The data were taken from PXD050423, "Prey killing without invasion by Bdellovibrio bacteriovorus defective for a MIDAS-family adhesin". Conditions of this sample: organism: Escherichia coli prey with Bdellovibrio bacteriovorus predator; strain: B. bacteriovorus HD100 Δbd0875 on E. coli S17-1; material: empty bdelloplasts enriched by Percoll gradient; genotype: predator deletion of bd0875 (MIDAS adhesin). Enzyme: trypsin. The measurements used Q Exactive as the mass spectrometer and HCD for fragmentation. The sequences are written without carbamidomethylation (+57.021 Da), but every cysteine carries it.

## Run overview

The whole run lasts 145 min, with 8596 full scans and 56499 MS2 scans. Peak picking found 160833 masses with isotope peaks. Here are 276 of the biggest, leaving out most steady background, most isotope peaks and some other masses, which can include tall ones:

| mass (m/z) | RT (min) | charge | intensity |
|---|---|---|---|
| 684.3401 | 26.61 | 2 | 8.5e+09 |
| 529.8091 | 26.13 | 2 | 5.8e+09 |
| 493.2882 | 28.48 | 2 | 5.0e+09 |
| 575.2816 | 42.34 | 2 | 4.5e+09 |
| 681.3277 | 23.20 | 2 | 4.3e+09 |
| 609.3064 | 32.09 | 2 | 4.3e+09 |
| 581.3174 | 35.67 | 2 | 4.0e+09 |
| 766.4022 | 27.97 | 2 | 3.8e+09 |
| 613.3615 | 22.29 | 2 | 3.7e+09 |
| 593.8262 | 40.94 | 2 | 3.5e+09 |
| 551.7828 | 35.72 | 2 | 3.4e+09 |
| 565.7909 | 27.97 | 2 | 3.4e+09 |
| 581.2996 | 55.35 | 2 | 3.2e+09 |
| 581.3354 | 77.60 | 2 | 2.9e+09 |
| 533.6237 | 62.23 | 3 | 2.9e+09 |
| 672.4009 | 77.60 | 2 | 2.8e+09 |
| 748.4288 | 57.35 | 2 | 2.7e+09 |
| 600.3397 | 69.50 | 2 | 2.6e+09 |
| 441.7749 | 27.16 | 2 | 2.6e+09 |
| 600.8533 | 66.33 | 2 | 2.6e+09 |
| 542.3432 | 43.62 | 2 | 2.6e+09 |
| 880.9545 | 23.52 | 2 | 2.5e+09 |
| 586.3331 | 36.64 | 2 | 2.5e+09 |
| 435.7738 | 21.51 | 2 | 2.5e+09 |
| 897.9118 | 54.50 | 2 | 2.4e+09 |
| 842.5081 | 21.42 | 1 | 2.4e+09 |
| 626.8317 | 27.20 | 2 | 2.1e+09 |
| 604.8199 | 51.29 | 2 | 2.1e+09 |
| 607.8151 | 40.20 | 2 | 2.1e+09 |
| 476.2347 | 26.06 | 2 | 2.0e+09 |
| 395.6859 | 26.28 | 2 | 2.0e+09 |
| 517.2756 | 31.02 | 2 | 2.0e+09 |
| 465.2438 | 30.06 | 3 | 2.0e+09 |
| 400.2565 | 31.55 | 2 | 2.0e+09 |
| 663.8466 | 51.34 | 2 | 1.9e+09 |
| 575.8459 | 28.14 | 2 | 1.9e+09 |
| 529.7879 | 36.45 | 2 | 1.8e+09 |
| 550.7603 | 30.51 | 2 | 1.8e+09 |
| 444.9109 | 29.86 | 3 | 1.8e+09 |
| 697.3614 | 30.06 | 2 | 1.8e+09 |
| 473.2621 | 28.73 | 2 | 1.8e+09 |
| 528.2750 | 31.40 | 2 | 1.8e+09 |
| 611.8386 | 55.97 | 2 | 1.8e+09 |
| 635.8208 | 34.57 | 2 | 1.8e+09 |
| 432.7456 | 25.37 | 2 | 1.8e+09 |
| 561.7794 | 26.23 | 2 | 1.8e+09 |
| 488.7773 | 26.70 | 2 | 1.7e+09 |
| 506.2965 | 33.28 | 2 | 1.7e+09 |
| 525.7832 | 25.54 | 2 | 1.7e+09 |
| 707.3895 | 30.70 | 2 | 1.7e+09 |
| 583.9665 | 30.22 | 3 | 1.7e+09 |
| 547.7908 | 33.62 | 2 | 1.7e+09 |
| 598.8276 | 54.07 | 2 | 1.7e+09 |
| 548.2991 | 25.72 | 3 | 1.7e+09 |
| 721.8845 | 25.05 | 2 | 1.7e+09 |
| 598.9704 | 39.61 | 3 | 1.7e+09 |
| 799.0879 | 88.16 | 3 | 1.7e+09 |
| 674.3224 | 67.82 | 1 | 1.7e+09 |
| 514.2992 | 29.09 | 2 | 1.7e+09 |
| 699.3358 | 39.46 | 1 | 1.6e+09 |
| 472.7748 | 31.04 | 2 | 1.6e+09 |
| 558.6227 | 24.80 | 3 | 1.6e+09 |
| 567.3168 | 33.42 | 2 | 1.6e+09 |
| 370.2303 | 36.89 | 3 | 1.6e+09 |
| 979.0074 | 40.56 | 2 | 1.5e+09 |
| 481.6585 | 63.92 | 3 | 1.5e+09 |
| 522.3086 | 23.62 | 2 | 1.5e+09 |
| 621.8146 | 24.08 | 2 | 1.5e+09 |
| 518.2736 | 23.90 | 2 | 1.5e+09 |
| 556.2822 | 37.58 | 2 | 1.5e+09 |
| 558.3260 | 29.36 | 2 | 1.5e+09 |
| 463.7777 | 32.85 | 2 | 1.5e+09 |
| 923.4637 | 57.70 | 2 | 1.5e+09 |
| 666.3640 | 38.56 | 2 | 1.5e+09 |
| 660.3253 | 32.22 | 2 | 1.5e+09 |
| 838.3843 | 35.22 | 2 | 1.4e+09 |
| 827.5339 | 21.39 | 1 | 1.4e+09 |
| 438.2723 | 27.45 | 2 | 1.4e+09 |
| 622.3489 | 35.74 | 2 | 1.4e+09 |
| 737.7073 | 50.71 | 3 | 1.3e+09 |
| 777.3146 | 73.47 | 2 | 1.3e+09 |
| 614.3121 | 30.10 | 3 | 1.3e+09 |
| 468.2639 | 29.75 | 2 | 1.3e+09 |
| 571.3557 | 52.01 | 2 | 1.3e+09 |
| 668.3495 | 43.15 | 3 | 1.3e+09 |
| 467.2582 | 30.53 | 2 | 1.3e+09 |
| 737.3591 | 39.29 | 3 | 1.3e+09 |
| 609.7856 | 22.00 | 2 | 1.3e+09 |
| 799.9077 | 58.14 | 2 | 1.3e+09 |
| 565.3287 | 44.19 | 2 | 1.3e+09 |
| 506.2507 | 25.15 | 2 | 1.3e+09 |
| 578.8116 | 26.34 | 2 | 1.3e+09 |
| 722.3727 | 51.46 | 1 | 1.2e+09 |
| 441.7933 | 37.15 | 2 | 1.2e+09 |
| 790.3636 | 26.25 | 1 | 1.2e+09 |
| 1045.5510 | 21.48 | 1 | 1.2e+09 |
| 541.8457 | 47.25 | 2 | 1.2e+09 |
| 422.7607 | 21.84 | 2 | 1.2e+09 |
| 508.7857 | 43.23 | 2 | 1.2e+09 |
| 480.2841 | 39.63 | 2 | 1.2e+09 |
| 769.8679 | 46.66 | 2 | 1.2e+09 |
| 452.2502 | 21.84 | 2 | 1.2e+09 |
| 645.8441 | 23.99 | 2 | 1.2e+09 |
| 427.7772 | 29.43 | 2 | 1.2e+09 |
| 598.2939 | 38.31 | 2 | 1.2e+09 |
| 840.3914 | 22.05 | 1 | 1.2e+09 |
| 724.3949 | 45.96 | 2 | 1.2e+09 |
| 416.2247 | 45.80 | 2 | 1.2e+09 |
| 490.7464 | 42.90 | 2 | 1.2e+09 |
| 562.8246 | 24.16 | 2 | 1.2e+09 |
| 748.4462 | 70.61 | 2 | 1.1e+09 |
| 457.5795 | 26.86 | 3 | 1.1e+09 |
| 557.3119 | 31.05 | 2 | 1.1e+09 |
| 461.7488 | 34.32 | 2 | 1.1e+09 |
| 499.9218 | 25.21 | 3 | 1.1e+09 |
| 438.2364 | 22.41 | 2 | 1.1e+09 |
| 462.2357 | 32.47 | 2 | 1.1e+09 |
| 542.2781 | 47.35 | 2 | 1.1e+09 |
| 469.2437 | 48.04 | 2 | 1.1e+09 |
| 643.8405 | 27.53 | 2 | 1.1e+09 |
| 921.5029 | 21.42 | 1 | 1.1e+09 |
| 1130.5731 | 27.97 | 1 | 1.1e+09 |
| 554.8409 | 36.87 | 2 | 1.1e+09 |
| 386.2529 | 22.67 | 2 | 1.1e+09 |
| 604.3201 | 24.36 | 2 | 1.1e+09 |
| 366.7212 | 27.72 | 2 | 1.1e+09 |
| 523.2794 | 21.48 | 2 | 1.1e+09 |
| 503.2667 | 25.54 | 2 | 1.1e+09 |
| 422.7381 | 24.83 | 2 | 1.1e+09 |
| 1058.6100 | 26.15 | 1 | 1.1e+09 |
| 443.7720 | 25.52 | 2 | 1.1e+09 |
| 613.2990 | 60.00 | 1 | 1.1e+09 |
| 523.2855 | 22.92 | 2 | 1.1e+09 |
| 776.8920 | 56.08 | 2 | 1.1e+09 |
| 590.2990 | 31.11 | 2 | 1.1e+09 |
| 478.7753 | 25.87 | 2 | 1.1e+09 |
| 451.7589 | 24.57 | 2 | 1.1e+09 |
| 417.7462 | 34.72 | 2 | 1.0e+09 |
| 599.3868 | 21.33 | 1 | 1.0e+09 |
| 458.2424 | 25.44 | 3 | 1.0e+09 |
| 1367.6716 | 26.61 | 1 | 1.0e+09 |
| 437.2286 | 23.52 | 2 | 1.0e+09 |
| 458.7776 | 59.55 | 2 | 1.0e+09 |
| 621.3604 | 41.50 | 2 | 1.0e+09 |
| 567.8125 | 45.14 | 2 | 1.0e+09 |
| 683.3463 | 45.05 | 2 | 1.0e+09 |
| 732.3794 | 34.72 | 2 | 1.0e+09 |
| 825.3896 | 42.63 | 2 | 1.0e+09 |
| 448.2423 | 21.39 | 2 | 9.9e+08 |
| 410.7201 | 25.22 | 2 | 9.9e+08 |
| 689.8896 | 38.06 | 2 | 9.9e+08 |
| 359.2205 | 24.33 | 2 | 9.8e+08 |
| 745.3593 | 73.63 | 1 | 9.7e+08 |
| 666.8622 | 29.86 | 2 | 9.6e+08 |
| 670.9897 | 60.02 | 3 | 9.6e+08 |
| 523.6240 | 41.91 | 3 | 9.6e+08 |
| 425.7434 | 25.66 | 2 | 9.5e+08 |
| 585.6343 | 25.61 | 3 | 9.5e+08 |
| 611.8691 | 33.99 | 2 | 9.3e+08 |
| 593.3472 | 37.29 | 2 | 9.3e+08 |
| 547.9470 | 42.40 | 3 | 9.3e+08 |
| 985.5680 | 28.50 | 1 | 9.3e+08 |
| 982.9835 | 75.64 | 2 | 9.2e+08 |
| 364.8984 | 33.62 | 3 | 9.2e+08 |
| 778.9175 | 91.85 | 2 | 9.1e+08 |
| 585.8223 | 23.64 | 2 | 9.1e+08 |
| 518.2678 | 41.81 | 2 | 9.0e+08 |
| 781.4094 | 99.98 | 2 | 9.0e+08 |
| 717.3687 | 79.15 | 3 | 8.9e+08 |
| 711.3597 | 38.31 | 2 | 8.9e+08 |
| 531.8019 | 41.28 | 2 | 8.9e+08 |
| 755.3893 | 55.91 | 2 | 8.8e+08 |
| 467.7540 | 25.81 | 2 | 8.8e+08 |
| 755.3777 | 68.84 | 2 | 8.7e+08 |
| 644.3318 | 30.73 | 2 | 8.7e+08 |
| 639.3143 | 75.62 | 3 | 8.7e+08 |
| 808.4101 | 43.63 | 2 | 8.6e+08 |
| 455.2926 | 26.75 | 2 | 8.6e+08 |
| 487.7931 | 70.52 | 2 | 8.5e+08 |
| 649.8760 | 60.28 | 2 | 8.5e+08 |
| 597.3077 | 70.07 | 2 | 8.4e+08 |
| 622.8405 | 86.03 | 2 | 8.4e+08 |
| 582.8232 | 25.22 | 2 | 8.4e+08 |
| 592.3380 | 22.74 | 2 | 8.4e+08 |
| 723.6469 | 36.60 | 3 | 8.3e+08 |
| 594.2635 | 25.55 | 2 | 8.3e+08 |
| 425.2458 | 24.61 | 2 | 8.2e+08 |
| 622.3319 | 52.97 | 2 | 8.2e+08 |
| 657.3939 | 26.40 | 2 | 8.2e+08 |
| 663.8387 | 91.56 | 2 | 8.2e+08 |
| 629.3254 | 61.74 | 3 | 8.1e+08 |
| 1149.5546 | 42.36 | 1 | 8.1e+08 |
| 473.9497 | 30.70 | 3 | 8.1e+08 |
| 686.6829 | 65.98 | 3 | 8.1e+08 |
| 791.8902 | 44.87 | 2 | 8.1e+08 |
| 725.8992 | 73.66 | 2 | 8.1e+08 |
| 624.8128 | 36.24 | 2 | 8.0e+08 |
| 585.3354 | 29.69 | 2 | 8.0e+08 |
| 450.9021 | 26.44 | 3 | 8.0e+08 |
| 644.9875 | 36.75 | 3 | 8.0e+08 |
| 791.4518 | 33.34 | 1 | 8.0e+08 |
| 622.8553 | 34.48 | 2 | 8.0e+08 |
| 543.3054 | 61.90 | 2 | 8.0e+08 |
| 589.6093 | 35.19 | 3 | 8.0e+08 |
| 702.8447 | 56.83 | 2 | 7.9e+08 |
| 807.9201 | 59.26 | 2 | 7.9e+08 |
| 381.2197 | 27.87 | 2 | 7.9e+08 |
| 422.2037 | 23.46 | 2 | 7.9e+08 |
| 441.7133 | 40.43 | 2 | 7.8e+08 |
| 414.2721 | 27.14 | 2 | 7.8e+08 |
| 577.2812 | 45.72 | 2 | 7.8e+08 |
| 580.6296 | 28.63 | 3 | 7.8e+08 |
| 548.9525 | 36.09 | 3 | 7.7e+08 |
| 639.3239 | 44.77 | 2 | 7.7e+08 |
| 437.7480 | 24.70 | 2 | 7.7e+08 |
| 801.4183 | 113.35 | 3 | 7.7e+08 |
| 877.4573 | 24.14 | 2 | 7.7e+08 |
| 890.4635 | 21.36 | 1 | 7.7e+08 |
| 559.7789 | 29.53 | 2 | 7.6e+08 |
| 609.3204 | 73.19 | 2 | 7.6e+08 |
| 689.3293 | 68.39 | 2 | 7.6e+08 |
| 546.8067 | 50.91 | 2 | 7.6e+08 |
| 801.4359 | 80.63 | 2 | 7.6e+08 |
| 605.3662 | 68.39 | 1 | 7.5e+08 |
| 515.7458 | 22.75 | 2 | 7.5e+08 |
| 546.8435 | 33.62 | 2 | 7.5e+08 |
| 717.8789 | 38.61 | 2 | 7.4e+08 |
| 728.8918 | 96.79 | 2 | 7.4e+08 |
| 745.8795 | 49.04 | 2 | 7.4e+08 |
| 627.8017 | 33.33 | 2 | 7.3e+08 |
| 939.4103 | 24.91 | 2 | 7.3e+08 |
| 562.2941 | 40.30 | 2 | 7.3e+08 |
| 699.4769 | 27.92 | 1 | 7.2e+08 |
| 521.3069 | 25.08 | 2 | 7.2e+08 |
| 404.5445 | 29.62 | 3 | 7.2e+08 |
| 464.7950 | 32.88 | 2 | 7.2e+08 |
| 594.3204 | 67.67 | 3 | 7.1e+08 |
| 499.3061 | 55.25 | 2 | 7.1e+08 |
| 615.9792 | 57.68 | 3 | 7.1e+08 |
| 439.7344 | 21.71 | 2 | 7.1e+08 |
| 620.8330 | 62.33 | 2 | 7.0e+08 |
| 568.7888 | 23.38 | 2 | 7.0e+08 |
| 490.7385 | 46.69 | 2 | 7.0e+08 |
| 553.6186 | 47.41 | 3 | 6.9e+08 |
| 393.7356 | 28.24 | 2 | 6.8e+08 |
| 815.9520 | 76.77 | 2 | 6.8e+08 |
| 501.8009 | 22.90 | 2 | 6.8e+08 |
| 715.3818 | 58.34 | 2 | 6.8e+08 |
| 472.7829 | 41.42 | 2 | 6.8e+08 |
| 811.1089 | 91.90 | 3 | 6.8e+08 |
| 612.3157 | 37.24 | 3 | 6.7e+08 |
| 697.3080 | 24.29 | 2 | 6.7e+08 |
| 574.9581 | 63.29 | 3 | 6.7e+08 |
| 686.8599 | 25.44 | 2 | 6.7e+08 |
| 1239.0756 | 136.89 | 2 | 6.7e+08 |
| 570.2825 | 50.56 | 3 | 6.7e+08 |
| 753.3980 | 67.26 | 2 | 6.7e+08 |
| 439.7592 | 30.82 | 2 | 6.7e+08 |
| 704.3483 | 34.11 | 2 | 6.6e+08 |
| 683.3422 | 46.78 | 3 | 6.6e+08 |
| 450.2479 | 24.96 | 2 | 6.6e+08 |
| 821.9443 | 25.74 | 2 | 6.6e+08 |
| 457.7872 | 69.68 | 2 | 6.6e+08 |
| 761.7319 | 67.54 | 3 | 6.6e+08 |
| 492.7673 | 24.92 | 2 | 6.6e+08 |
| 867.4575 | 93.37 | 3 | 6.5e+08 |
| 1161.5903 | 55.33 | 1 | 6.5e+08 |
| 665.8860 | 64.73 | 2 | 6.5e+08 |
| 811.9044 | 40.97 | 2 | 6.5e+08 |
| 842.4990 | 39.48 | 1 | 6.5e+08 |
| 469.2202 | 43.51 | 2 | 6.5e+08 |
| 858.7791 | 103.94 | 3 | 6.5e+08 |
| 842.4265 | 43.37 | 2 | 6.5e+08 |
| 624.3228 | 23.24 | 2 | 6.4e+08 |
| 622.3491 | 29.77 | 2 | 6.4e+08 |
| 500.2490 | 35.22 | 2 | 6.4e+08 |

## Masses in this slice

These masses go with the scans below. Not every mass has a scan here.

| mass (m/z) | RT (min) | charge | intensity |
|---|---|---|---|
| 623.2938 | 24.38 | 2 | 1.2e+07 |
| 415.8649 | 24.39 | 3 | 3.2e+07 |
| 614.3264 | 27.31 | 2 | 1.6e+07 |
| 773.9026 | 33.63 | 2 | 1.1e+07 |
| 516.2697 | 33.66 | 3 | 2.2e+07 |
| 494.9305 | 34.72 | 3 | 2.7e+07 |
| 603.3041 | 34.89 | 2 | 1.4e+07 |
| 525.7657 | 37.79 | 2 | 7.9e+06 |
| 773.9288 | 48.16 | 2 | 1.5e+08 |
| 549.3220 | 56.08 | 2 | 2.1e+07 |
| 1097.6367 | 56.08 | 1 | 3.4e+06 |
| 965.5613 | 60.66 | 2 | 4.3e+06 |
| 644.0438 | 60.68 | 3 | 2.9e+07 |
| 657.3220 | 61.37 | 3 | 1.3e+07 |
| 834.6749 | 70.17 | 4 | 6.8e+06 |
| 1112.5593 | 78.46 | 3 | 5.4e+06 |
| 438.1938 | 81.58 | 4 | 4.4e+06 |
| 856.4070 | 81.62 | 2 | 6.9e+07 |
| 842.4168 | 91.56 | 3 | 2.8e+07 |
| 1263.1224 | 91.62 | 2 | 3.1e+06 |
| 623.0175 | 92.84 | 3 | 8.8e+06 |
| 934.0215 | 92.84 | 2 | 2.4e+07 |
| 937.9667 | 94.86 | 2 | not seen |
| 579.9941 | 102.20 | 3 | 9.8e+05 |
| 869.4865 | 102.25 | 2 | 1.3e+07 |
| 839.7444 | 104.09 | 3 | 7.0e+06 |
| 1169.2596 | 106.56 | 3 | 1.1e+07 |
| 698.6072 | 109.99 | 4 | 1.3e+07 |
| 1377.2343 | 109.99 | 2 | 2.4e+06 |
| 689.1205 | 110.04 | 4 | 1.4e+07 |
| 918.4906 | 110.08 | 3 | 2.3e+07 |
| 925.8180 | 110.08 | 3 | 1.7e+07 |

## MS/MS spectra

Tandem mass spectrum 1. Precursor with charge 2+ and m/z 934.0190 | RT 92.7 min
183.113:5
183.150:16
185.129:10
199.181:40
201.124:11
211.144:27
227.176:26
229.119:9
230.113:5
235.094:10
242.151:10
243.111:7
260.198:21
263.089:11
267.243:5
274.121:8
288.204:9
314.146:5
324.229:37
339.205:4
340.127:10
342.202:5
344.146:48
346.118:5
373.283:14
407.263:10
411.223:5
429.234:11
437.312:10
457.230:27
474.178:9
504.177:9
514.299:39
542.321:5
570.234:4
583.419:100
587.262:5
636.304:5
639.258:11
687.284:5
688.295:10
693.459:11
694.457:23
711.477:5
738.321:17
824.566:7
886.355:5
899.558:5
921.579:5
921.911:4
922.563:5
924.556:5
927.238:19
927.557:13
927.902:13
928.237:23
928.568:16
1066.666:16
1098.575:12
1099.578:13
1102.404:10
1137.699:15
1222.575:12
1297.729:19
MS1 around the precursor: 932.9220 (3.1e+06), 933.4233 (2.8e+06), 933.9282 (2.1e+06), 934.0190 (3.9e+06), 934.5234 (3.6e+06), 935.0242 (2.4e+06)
Fragment ions:
y(2)	260.198
y(3)	373.283
y(5)	583.419
y(6)	711.477
y(7)	824.566
y(9)	1066.666
y(10)	1137.699
y(11)	1297.729
b(2)	227.176
b(3)	342.202
b(4)	457.230
y(6)-NH3	694.457
a(2)	199.181
a(4)	429.234
int. ANQ	314.146
int. PLL	324.229
int. LQP	339.205
int. LDD	344.146
int. CAN	346.118
int. PLLL	437.312
int. CANQ	474.178
int. DDLC	504.177
Proposed peptide: ILDDLCANQLQPLLLK
How sure: near certain

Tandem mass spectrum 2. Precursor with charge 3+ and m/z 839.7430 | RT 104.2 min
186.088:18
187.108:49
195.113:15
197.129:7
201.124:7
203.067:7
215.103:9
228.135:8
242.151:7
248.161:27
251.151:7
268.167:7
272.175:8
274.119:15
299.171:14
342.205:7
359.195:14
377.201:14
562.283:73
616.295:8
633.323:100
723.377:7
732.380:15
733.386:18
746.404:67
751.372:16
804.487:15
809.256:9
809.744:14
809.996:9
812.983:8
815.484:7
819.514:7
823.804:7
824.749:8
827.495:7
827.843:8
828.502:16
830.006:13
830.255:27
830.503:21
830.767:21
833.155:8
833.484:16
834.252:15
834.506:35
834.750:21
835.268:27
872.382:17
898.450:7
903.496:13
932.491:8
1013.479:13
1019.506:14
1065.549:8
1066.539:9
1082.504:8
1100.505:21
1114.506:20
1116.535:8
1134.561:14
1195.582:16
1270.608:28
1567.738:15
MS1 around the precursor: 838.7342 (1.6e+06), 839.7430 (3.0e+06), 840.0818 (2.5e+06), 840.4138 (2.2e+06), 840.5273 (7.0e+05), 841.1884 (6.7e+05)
Fragment ions:
y(2)	248.161
y(3)	377.201
y(5)	562.283
y(6)	633.323
y(7)	746.404
y(8)	932.491
y(9)	1019.506
y(10)	1134.561
b(2)	215.103
b(7)	751.372
b(8)	898.450
b(9)	1013.479
b(10)	1100.505
b(12)	1270.608
y(3)-H2O	359.195
y(6)-NH3	616.295
y(10)-H2O	1116.535
b(10)-H2O	1082.504
b(11)-H2O	1195.582
b(15)-H2O	1567.738
a(2)	187.108
a(7)	723.377
int. GQ	186.088
int. VT	201.124
int. DS	203.067
int. QL	242.151
int. LH	251.151
int. SW	274.119
int. GQL	299.171
Proposed peptide: DVTGQLHFDSLGLDSWLAGQETK
How sure: very likely

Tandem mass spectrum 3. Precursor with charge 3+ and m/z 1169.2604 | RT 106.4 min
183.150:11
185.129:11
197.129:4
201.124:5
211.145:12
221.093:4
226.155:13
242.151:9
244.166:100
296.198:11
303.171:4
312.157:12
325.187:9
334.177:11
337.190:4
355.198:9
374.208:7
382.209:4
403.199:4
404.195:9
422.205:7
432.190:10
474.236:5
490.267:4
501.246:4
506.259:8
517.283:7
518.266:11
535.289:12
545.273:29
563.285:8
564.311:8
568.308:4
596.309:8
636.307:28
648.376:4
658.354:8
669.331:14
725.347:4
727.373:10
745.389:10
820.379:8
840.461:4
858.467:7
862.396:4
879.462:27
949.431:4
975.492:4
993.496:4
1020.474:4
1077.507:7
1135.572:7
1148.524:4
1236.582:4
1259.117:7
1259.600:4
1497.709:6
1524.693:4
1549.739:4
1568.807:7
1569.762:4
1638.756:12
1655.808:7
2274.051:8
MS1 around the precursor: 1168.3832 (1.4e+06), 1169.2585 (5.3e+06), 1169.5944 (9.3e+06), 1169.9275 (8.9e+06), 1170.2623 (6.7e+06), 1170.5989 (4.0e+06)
Fragment ions:
y(2)	244.166
y(4)	506.259
y(5)	669.331
y(7)	879.462
y(8)	993.496
y(10)	1135.572
y(14)	1497.709
y(16)	1655.808
y(24)^2	1259.117
b(2)	185.129
b(3)	242.151
b(6)	563.285
y(2)-H2O	226.155
y(8)-H2O	975.492
y(16)-NH3	1638.756
b(4)-H2O	325.187
b(5)-H2O	382.209
b(6)-H2O	545.273
b(7)-H2O	658.354
b(8)-H2O	745.389
b(9)-H2O	858.467
a(6)	535.289
int. LP-CO	183.150
int. PV	197.129
int. LS	201.124
int. LP	211.145
int. GY	221.093
int. PVD	312.157
int. GYL	334.177
int. PLY	374.208
int. FAAN	404.195
int. PVDQGV	596.309
int. PLYFD	636.307
Proposed peptide: LAGTGYLSILPVDQGVEHSAGASFAANPLYFDPK
How sure: very likely

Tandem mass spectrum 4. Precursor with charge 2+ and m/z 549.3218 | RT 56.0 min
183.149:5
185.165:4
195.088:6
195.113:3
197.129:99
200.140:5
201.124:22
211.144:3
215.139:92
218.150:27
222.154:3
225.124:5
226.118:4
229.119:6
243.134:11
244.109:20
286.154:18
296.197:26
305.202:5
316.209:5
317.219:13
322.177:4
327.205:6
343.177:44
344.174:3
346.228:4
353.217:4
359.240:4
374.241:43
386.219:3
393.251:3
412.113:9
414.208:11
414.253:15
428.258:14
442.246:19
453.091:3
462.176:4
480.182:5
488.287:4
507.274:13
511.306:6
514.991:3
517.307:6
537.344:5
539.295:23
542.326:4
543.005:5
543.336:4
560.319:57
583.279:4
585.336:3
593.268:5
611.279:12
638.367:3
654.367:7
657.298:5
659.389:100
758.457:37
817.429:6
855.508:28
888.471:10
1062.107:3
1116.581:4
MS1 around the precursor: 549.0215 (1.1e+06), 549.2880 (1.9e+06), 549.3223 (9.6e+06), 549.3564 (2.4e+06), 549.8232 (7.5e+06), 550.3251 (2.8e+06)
Fragment ions:
y(2)	218.150
y(3)	317.219
y(4)	374.241
y(5)	560.319
y(6)	659.389
y(7)	758.457
y(8)	855.508
y(8)^2	428.258
b(2)	243.134
y(2)-H2O	200.140
y(2)-NH3	201.124
b(2)-H2O	225.124
b(3)-H2O	322.177
a(2)	215.139
int. LP-CO	183.149
int. PV	197.129
int. LP	211.144
int. WG	244.109
int. VW	286.154
int. PVV	296.197
int. VWG	343.177
int. VVWG	442.246
int. PVVWG	539.295
int. PVVWGV	638.367
Proposed peptide: ELPVVWGVAK
How sure: near certain

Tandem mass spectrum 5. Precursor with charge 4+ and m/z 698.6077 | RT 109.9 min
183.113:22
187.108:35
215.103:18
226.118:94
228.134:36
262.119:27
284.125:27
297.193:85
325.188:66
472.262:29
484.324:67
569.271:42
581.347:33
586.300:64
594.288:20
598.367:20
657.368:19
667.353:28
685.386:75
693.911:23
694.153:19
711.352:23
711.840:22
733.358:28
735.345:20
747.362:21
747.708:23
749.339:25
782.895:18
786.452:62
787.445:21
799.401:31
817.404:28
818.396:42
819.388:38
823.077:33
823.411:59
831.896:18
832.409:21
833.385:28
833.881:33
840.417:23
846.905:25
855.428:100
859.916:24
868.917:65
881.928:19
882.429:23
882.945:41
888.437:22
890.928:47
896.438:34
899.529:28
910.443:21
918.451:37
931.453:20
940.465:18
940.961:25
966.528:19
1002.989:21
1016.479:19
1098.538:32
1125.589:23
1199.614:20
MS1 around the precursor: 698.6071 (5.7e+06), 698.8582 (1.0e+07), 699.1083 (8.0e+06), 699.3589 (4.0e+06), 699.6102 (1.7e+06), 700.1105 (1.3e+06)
Fragment ions:
y(4)	484.324
y(5)	598.367
y(7)	786.452
y(8)	899.529
y(18)^2	890.928
y(19)^2	940.465
b(3)	228.134
b(4)	325.188
y(5)-NH3	581.347
y(17)-NH3^2	831.896
y(18)-H2O^2	881.928
y(19)-H2O^2	931.453
a(4)	297.193
int. PAG	226.118
int. PAGVFN	586.300
y(18)-H2O^2+i	882.429
y(19)^2+i	940.961
Proposed peptide: AGVPAGVFNVVTGSAGAVGNELTSNPLVR with a calcium ion in place of two protons (+37.947 Da) (unlocalised)
How sure: toss-up

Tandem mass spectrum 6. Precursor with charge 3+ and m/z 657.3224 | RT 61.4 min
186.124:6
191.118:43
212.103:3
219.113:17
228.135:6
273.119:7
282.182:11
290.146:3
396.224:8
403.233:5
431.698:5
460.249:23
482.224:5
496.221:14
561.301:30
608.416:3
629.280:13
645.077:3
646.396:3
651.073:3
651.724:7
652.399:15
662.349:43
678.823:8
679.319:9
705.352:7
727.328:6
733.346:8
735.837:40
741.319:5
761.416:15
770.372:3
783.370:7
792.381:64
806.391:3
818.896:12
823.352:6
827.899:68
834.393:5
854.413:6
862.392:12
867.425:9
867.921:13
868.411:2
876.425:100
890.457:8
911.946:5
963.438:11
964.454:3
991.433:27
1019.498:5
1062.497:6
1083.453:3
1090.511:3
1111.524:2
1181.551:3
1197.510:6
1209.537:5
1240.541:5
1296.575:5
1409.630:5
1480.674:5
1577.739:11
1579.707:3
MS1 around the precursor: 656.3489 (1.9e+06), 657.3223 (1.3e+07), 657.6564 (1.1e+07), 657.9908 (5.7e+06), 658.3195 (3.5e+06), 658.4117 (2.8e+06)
Fragment ions:
y(2)	290.146
y(3)	403.233
y(4)	460.249
y(5)	561.301
y(6)	662.349
y(7)	761.416
y(8)	890.457
y(9)	1019.498
y(11)^2	629.280
y(12)^2	678.823
y(13)^2	735.837
y(14)^2	792.381
y(15)^2	827.899
y(16)^2	876.425
y(17)^2	911.946
b(2)	219.113
b(11)	1209.537
y(2)-NH3	273.119
y(11)-NH3	1240.541
y(13)-NH3^2	727.328
y(14)-H2O^2	783.370
y(15)-H2O^2	818.896
y(16)-H2O^2	867.425
y(16)-NH3^2	867.921
b(10)-H2O	1062.497
a(2)	191.118
a(11)	1181.551
int. LN	228.135
int. PAL	282.182
int. PALN	396.224
y(12)^2+i	679.319
Proposed peptide: FAPALNVSEEEVTTGLDR with a sodium ion in place of a proton (+21.982 Da) (unlocalised)
How sure: very likely

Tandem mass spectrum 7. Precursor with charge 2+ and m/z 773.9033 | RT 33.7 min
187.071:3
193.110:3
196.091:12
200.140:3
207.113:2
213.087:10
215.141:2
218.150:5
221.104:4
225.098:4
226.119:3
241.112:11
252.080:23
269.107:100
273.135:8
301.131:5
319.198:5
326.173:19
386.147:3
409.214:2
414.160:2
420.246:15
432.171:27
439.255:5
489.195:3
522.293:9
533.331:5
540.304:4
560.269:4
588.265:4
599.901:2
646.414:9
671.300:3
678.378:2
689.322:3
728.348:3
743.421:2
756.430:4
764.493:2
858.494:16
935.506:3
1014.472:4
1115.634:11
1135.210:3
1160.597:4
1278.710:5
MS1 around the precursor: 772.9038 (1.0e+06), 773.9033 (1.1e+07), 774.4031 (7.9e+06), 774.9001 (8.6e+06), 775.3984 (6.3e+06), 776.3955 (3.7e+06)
Fragment ions:
y(2)	218.150
y(3)	319.198
y(4)	420.246
y(5)	533.331
y(6)	646.414
y(8)	858.494
y(11)	1115.634
b(2)	269.107
b(3)	432.171
b(4)	489.195
b(5)	588.265
b(9)	1014.472
y(2)-H2O	200.140
b(3)-H2O	414.160
b(6)-H2O	671.300
a(2)	241.112
a(5)	560.269
int. PD	213.087
int. LT	215.141
int. HY-CO	273.135
int. HY	301.131
int. PDL	326.173
int. PDLL	439.255
int. PDLLT	540.304
Proposed peptide: MHYGVTPDLLTTAK
How sure: near certain

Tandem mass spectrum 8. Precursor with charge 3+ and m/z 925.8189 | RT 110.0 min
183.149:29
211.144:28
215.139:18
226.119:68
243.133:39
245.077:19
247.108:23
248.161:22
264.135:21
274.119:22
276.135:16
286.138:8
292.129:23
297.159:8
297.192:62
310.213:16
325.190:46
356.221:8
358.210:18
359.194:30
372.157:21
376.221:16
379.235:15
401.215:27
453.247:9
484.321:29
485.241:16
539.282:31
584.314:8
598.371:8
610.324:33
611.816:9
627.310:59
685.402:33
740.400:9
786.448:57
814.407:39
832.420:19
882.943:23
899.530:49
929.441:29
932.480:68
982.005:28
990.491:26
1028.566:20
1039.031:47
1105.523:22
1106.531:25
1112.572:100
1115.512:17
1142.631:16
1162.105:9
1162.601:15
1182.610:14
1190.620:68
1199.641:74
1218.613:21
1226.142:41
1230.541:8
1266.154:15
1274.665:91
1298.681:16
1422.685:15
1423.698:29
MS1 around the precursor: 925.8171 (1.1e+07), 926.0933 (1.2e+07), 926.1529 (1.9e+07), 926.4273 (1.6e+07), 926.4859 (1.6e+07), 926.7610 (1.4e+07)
Fragment ions: no ion series assigned
Proposed peptide: no reliable match

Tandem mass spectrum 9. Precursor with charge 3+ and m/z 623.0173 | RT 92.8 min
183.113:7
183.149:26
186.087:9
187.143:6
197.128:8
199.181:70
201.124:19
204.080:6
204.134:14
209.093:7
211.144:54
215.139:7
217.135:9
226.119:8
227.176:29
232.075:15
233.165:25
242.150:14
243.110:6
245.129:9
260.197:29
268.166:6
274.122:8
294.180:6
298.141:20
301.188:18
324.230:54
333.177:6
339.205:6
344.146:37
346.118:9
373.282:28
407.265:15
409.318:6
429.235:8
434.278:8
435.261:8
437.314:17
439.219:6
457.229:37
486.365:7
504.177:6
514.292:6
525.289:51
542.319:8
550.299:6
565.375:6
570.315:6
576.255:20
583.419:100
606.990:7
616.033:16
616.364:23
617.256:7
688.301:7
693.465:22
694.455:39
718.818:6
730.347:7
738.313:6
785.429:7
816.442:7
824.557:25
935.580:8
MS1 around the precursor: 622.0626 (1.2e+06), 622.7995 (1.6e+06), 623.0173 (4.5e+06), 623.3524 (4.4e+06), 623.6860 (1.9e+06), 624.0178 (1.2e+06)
The same neutral mass as scan 1, in a different charge state and at about the same time. Recurring here: scan 1's b(2), b(4), y(2), y(3), y(5) and y(7).
Fragment ions:
y(2)	260.197
y(3)	373.282
y(3)^2	187.143
y(4)	486.365
y(5)	583.419
y(7)	824.557
b(2)	227.176
b(4)	457.229
b(5)	570.315
b(6)	730.347
y(6)-NH3	694.455
b(4)-H2O	439.219
a(2)	199.181
a(4)	429.235
a(5)	542.319
int. PLL	324.230
int. LQP	339.205
int. LDD	344.146
int. CAN	346.118
int. PLLL	437.314
int. DDLC	504.177
Proposed peptide: ILDDLCANQLQPLLLK
How sure: near certain

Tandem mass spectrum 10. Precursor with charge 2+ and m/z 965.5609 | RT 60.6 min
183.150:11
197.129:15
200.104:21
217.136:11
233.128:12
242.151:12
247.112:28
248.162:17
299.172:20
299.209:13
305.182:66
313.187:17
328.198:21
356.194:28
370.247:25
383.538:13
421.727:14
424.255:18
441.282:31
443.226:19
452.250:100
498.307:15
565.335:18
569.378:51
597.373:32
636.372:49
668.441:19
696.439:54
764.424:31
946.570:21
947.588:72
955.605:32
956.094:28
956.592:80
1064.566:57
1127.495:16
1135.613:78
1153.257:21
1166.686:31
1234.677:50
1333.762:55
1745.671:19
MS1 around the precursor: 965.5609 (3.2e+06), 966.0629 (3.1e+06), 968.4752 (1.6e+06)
Fragment ions:
y(2)	248.162
y(3)	305.182
y(4)	452.250
y(5)	565.335
y(6)	636.372
y(7)	764.424
y(11)	1064.566
y(12)	1135.613
y(13)	1234.677
y(14)	1333.762
b(3)	299.209
b(4)	370.247
b(5)	441.282
b(6)	498.307
b(7)	597.373
b(8)	696.439
b(14)	1166.686
b(5)-NH3	424.255
a(7)	569.378
a(8)	668.441
int. QA	200.104
int. LGA	242.151
int. VQA	299.172
int. QAI	313.187
int. GVQA	356.194
Proposed peptide: KLGAAGVVVAGSGVQAIFGTK
How sure: near certain

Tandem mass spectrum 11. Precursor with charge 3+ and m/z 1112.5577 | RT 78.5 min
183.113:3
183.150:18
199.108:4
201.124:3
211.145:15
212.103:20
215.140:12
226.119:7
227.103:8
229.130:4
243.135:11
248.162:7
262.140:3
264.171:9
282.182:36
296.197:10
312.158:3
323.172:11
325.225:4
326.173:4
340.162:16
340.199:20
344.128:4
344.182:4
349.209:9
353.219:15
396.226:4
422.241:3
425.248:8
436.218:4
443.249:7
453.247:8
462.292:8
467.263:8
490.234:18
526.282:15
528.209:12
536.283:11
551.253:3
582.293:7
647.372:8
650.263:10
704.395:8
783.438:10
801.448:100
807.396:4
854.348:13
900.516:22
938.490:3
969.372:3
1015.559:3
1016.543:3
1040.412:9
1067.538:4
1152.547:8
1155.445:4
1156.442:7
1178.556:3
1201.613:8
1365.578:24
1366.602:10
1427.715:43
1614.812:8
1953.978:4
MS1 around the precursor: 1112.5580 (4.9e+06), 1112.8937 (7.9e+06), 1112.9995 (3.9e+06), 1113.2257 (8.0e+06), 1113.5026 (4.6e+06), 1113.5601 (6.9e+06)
Fragment ions:
y(2)	248.162
y(3)	349.209
y(4)	462.292
y(6)	647.372
y(7)	704.395
y(8)	801.448
y(9)	900.516
y(11)	1201.613
y(13)	1427.715
y(14)^2	807.396
b(3)	282.182
b(4)	353.219
b(5)	467.263
b(6)	582.293
b(10)	938.490
b(11)	1067.538
y(8)-H2O	783.438
b(3)-H2O	264.171
b(21)-NH3^2	1152.547
a(4)	325.225
int. PL-CO	183.150
int. TP	199.108
int. PL	211.145
int. PN	212.103
int. LT	215.140
int. PE	227.103
int. LE	243.135
int. DVP	312.158
int. PGGQ	340.162
int. PNK	340.199
int. PLAN	396.226
int. PGGQL	453.247
int. PNKW	526.282
int. PEWD	528.209
Proposed peptide: APLANN[Deamidated]GSVLEQSTPNKWPEWDVPGGQLTTK
How sure: very likely

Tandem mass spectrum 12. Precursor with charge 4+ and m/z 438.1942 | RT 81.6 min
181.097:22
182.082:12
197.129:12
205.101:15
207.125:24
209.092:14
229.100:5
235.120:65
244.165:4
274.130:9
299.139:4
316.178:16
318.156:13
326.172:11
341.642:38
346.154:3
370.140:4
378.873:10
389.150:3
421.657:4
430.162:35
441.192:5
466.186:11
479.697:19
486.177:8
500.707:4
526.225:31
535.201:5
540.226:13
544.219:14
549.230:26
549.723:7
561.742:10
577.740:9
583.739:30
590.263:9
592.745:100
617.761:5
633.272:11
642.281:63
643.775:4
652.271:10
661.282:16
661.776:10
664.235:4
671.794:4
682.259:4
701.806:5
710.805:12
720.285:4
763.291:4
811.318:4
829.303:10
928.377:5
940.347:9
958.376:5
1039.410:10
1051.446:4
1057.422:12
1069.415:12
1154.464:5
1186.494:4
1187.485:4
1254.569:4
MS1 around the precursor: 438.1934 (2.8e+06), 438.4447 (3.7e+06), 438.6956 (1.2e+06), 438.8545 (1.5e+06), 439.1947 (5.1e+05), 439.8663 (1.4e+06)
Fragment ions:
y(6)	811.318
y(7)	958.376
y(9)	1186.494
y(11)^2	710.805
y(8)-H2O	1069.415
y(11)-H2O^2	701.806
a(2)	205.101
Proposed peptide: MTPHPVEFELYYSV with a calcium ion in place of two protons (+37.947 Da) (unlocalised)
How sure: long shot

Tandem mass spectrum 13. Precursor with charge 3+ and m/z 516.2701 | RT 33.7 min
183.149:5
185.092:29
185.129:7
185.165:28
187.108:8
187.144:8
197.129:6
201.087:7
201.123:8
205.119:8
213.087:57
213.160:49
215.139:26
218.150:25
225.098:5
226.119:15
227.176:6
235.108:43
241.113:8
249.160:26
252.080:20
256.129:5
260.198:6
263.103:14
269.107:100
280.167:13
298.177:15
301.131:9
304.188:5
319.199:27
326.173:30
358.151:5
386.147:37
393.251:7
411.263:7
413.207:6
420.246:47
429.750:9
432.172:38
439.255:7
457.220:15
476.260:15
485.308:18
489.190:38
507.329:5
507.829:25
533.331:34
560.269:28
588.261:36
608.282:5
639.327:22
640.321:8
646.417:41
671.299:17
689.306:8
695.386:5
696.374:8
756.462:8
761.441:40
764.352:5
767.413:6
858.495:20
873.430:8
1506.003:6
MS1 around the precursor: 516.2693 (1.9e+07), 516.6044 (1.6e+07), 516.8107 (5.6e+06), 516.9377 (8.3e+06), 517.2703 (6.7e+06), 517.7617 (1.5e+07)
Same neutral mass as scan 7, at another charge and at about the same time. Recurring here: that scan's b(4), b(5), y(2), y(3), y(4), y(5), y(6) and y(8).
Fragment ions:
y(2)	218.150
y(3)	319.199
y(4)	420.246
y(5)	533.331
y(6)	646.417
y(7)	761.441
y(8)	858.495
y(8)^2	429.750
b(2)	269.107
b(3)	432.172
b(4)	489.190
b(5)	588.261
b(6)	689.306
y(2)-NH3	201.123
b(6)-H2O	671.299
a(2)	241.113
a(5)	560.269
int. PD-CO	185.092
int. LT-CO	187.144
int. LT-H2O	197.129
int. PD	213.087
int. LT	215.139
int. LL	227.176
int. VTP-H2O	280.167
int. VTP	298.177
int. HY	301.131
int. PDL	326.173
int. HYG	358.151
int. VTPD	413.207
int. PDLL	439.255
int. HYGV	457.220
Proposed peptide: MHYGVTPDLLTTAK
How sure: near certain

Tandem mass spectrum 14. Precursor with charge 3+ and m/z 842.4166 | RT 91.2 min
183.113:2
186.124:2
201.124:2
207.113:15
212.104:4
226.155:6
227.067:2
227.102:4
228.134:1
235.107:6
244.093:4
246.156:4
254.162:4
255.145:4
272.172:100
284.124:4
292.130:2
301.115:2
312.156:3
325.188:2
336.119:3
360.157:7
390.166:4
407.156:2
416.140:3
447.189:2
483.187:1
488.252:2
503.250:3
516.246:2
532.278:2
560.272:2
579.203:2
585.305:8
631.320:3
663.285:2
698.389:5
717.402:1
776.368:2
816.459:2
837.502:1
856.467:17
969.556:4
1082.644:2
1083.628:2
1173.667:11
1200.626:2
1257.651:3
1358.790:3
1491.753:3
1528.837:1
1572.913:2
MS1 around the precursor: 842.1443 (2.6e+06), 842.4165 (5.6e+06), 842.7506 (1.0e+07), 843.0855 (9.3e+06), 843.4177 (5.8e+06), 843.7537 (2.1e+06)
Fragment ions:
y(2)	272.172
y(5)	631.320
y(7)	856.467
y(8)	969.556
y(9)	1082.644
y(13)	1528.837
b(2)	235.107
b(3)	292.130
b(4)	407.156
y(2)-H2O	254.162
y(2)-NH3	255.145
a(2)	207.113
int. LS-H2O	183.113
int. LS	201.124
int. PK	226.155
int. PE	227.102
int. DQ	244.093
int. GPE	284.124
int. GDQ	301.115
int. YGD	336.119
int. PFD	360.157
int. PEY	390.166
int. GDQD	416.140
int. GPEY	447.189
int. KPFD	488.252
int. PEYI	503.250
int. PKPFD	585.305
Proposed peptide: AYGDQDLSFGPEYIIPKPFDPR
How sure: very likely

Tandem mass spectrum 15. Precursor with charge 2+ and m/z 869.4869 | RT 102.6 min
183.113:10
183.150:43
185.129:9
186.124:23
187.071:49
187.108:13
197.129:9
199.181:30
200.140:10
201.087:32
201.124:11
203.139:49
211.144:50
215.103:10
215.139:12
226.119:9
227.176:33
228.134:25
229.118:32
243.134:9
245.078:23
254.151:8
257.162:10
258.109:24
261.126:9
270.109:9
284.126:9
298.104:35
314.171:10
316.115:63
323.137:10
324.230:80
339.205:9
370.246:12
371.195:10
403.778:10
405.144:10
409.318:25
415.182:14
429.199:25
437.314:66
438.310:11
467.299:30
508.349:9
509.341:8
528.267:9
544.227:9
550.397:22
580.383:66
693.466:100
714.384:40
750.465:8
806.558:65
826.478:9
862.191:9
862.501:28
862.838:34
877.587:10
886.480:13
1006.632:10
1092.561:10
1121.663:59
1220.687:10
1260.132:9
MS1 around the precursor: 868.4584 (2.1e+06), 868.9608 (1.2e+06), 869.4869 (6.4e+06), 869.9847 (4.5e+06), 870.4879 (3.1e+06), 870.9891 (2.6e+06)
Fragment ions:
y(2)	203.139
b(3)	257.162
b(5)	467.299
b(6)	580.383
b(7)	693.466
b(8)	806.558
b(8)^2	403.778
b(9)	877.587
b(10)	1006.632
b(11)	1121.663
y(2)-H2O	185.129
y(3)-H2O	314.171
y(4)-H2O	371.195
int. GEA	258.109
int. AED-H2O	298.104
int. AED	316.115
int. PLL	324.230
int. AEDV	415.182
int. IAED	429.199
int. PLLI	437.314
int. PLLII	550.397
Proposed peptide: AGKPLLIIAEDVEGEAL
How sure: near certain

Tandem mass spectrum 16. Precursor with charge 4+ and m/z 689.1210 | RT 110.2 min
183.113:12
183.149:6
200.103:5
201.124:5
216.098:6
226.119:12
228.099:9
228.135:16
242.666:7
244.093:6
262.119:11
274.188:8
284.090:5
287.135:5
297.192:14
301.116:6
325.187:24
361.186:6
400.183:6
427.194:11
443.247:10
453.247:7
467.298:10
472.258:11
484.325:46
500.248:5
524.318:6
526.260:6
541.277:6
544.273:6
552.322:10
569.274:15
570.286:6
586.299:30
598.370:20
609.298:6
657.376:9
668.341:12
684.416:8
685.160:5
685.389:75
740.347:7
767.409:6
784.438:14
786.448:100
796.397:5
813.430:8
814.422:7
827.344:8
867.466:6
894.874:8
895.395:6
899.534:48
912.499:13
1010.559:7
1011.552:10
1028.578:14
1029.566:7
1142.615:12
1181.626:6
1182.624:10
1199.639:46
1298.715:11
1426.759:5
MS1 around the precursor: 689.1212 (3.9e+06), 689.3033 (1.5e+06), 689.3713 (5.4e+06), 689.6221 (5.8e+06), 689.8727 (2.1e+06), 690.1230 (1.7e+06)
Fragment ions:
y(2)	274.188
y(4)	484.325
y(4)^2	242.666
y(5)	598.370
y(6)	685.389
y(7)	786.448
y(8)	899.534
y(9)	1028.578
y(10)	1142.615
y(11)	1199.639
y(12)	1298.715
y(14)	1426.759
b(3)	228.135
b(4)	325.187
b(6)	453.247
b(7)	552.322
b(9)	813.430
b(10)	912.499
b(11)	1011.552
y(4)-NH3	467.298
y(9)-H2O	1010.559
y(11)-H2O	1181.626
y(11)-NH3	1182.624
b(9)-NH3	796.397
a(4)	297.192
a(7)	524.318
int. VT-H2O	183.113
int. AGA	200.103
int. VT	201.124
int. GSA	216.098
int. PAG	226.119
int. NE	244.093
int. FN	262.119
int. SAGA	287.135
int. GNE	301.116
int. VFN	361.186
int. VGNE	400.183
int. PAGVF	472.258
int. PAGVFN	586.299
Proposed peptide: AGVPAGVFNVVTGSAGAVGNELTSNPLVR
How sure: near certain

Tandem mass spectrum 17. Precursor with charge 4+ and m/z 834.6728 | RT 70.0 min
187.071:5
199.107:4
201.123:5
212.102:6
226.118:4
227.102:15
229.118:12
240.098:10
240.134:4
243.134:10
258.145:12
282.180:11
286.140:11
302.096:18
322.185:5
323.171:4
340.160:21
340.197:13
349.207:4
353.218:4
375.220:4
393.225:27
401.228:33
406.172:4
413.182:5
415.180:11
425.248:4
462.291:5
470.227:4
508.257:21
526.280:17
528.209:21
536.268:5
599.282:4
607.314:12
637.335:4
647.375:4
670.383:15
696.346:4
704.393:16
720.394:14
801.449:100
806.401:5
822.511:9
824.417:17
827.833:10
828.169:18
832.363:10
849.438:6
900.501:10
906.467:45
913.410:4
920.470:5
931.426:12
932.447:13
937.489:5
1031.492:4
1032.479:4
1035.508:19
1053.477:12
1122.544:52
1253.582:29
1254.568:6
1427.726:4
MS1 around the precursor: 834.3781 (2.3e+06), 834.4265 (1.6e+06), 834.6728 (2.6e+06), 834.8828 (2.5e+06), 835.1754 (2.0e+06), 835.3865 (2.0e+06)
Fragment ions:
y(3)	349.207
y(4)	462.291
y(6)	647.375
y(7)	704.393
y(8)	801.449
y(8)^2	401.228
y(9)	900.501
y(13)	1427.726
b(3)	282.180
b(4)	353.218
b(9)	824.417
b(9)-H2O	806.401
b(10)-NH3	920.470
int. PGG	212.102
int. STP	286.140
int. PGGQ	340.160
int. PNK	340.197
int. WPE	413.182
int. PNKW	526.280
int. PEWD	528.209
Proposed peptide: APLANNGSVLEQSTPNKWPEWDVPGGQLTTK selected as M+1
How sure: likely
Competing matches: APLANNGSVLEQSTPN[Deamidated]KWPEWDVPGGQLTTK - long shot; APLANN[Deamidated]GSVLEQSTPNKWPEWDVPGGQLTTK - long shot
Deamidation and a 13C precursor both add about 1 Da.

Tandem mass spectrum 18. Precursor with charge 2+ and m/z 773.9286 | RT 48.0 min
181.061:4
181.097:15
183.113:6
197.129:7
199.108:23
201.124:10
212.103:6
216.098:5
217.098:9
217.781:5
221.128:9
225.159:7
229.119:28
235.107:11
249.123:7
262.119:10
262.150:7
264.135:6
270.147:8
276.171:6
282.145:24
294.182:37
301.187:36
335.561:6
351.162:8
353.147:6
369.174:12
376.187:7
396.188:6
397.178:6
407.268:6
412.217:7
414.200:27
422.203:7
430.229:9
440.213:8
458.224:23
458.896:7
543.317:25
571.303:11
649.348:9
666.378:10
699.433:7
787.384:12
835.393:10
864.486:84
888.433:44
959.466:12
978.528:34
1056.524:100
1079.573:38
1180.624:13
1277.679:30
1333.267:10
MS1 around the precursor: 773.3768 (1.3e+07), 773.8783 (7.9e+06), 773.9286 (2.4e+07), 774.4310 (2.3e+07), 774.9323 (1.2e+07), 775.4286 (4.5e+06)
Fragment ions:
y(2)	294.182
y(3)	407.268
y(6)	666.378
y(8)	864.486
y(9)	978.528
y(10)	1079.573
y(11)	1180.624
y(12)	1277.679
y(2)-H2O	276.171
int. PTTN	414.200
int. PTSTA	458.224
Proposed peptide: GIVPTTNPTSTAIFK
How sure: near certain

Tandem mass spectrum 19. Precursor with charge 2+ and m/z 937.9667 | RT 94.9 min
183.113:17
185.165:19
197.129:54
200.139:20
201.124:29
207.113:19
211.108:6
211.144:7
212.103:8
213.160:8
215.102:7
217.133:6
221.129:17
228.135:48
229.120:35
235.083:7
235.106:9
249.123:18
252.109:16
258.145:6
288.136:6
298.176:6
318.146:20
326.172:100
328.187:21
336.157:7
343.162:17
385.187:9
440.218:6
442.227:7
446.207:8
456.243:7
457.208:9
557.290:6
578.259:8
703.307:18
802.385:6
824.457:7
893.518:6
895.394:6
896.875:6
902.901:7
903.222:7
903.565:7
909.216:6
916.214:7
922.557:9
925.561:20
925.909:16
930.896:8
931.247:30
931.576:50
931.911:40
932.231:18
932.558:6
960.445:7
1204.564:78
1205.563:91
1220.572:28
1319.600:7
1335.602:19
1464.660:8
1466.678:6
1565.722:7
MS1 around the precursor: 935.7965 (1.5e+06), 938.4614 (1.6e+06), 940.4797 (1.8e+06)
Fragment ions:
y(5)	703.307
y(6)	802.385
y(8)	960.445
y(10)	1204.564
y(11)	1335.602
y(12)	1464.660
b(2)	213.160
a(2)	185.165
y(10)+i	1205.563
Proposed peptide: VLPVEMPFSAVYYSDR selected as M+2
How sure: very likely

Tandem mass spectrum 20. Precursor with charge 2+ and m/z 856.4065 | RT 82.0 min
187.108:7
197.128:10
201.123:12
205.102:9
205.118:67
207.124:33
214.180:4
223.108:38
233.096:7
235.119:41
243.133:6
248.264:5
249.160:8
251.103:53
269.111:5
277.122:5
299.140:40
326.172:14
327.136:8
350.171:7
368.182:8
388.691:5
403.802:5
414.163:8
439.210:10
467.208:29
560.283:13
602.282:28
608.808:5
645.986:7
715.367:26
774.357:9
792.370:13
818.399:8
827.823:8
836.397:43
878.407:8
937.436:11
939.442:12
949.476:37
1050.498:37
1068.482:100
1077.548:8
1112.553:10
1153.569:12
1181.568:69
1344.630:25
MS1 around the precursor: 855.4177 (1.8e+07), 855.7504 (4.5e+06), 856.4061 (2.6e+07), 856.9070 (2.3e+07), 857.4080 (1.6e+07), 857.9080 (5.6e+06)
Fragment ions:
y(2)	205.118
y(3)	368.182
b(2)	233.096
b(4)	467.208
b(7)	792.370
b(8)	939.442
b(9)	1068.482
b(10)	1181.568
b(11)	1344.630
y(2)-H2O	187.108
y(3)-H2O	350.171
b(7)-H2O	774.357
a(2)	205.102
a(4)	439.210
a(10)	1153.569
int. PVE	326.172
int. PHPVE	560.283
int. PVEFE	602.282
int. PVEFEL	715.367
Proposed peptide: MTPHPVEFELYYSV
How sure: near certain

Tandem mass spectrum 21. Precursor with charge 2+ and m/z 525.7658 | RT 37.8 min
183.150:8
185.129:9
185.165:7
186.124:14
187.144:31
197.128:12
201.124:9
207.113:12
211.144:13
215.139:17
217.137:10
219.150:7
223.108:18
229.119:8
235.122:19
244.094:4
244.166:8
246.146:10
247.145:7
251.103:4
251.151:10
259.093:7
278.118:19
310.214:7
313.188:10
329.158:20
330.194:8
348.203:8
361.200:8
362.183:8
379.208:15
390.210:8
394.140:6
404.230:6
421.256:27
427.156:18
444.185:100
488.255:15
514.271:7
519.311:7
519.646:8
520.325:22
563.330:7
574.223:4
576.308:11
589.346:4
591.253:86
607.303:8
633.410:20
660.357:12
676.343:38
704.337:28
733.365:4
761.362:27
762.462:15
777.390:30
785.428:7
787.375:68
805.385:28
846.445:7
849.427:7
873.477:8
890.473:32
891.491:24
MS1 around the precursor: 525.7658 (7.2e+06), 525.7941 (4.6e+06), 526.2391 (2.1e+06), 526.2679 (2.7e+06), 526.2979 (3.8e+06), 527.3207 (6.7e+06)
Fragment ions:
y(2)	246.146
b(3)	329.158
b(4)	444.185
b(5)	591.253
b(6)	704.337
b(7)	805.385
y(2)-NH3	229.119
b(4)-NH3	427.156
b(5)-NH3	574.223
b(7)-H2O	787.375
a(6)	676.343
a(7)	777.390
Proposed peptide: RGDDFITLN
How sure: near certain

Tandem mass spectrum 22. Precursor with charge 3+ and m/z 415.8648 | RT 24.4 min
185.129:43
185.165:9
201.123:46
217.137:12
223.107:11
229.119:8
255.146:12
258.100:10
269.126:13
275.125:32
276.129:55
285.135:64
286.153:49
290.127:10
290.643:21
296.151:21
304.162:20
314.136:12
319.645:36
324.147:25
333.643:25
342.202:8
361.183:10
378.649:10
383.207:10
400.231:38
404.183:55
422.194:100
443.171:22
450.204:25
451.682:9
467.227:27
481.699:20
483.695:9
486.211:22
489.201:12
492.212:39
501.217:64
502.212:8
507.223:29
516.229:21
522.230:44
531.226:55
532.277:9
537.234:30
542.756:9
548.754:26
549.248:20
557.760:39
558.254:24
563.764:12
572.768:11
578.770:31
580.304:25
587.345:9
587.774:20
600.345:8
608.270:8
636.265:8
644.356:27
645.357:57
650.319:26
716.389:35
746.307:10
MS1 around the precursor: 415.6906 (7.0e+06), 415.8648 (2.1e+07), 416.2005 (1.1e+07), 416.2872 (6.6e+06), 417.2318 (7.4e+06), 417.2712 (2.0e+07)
Fragment ions:
y(2)	304.162
y(3)	467.227
y(4)	580.304
y(7)^2	481.699
y(8)^2	531.226
y(9)^2	587.774
b(2)	185.129
y(2)-H2O	286.153
y(3)-NH3	450.204
y(5)-NH3	650.319
y(8)-H2O^2	522.230
y(9)-H2O^2	578.770
Proposed peptide: ALVQESIYER plus a calcium ion in place of two protons (+37.947 Da), site not determined
How sure: very likely

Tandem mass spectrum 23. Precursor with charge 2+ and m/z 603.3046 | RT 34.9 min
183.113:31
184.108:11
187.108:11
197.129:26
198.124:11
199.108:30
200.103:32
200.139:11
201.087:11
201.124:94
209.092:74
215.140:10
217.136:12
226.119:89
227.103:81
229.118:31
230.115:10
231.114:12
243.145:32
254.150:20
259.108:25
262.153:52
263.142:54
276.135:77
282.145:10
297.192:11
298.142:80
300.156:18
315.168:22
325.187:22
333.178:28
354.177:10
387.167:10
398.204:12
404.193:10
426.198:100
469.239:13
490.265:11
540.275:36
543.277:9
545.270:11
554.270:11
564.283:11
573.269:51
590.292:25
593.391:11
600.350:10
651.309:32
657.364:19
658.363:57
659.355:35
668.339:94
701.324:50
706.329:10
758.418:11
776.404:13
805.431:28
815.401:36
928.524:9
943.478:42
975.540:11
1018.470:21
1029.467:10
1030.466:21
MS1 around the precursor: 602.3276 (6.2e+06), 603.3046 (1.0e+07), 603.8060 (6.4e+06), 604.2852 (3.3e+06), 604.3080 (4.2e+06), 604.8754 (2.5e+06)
Fragment ions:
y(2)	263.142
b(2)	243.145
b(4)	469.239
b(5)	540.275
b(6)	668.339
b(7)	815.401
b(8)	943.478
b(2)-NH3	226.119
b(6)-NH3	651.309
int. PEA	298.142
int. QFQ	404.193
int. PEAQ	426.198
int. PEAQF	573.269
int. PEAQFQ	701.324
Proposed peptide: NKPEAQFQLM
How sure: near certain

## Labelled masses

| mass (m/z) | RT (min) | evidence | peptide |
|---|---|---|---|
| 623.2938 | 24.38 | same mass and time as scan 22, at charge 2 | ALVQESIYER, carrying a calcium ion in place of two protons (+37.947 Da) at an undetermined site |
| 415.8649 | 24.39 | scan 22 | ALVQESIYER and a calcium ion in place of two protons (+37.947 Da), position not fixed by the fragments |
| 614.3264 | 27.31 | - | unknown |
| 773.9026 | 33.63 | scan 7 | MHYGVTPDLLTTAK |
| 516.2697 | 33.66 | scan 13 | MHYGVTPDLLTTAK |
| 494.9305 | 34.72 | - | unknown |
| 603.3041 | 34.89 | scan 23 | NKPEAQFQLM |
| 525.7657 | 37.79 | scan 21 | RGDDFITLN |
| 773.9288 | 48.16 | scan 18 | GIVPTTNPTSTAIFK |
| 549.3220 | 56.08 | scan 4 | ELPVVWGVAK |
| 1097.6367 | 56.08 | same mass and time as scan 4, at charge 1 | ELPVVWGVAK |
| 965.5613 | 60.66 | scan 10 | KLGAAGVVVAGSGVQAIFGTK |
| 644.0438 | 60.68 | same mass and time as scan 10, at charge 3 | KLGAAGVVVAGSGVQAIFGTK |
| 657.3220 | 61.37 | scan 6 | FAPALNVSEEEVTTGLDR, carrying a sodium ion in place of a proton (+21.982 Da) at an undetermined site |
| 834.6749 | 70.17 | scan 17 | APLANNGSVLEQSTPNKWPEWDVPGGQLTTK selected as M+1 (uncertain) |
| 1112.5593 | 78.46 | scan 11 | APLANN[Deamidated]GSVLEQSTPNKWPEWDVPGGQLTTK |
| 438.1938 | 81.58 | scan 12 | MTPHPVEFELYYSV plus a calcium ion in place of two protons (+37.947 Da), site not determined (only a guess) |
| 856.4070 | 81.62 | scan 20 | MTPHPVEFELYYSV |
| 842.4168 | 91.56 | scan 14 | AYGDQDLSFGPEYIIPKPFDPR |
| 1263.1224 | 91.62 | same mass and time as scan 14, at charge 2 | AYGDQDLSFGPEYIIPKPFDPR |
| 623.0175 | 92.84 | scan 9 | ILDDLCANQLQPLLLK |
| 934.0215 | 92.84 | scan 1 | ILDDLCANQLQPLLLK |
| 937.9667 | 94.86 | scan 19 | VLPVEMPFSAVYYSDR selected as M+2 |
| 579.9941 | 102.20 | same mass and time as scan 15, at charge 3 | AGKPLLIIAEDVEGEAL |
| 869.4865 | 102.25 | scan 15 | AGKPLLIIAEDVEGEAL |
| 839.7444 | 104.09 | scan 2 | DVTGQLHFDSLGLDSWLAGQETK |
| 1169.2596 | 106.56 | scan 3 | LAGTGYLSILPVDQGVEHSAGASFAANPLYFDPK |
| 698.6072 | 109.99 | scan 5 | AGVPAGVFNVVTGSAGAVGNELTSNPLVR with a calcium ion in place of two protons (+37.947 Da) (unlocalised) (only a guess) |
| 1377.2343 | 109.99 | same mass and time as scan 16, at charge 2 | AGVPAGVFNVVTGSAGAVGNELTSNPLVR |
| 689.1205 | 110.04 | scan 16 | AGVPAGVFNVVTGSAGAVGNELTSNPLVR |
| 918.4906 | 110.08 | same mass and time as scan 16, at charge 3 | AGVPAGVFNVVTGSAGAVGNELTSNPLVR |
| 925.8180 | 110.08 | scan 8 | unknown |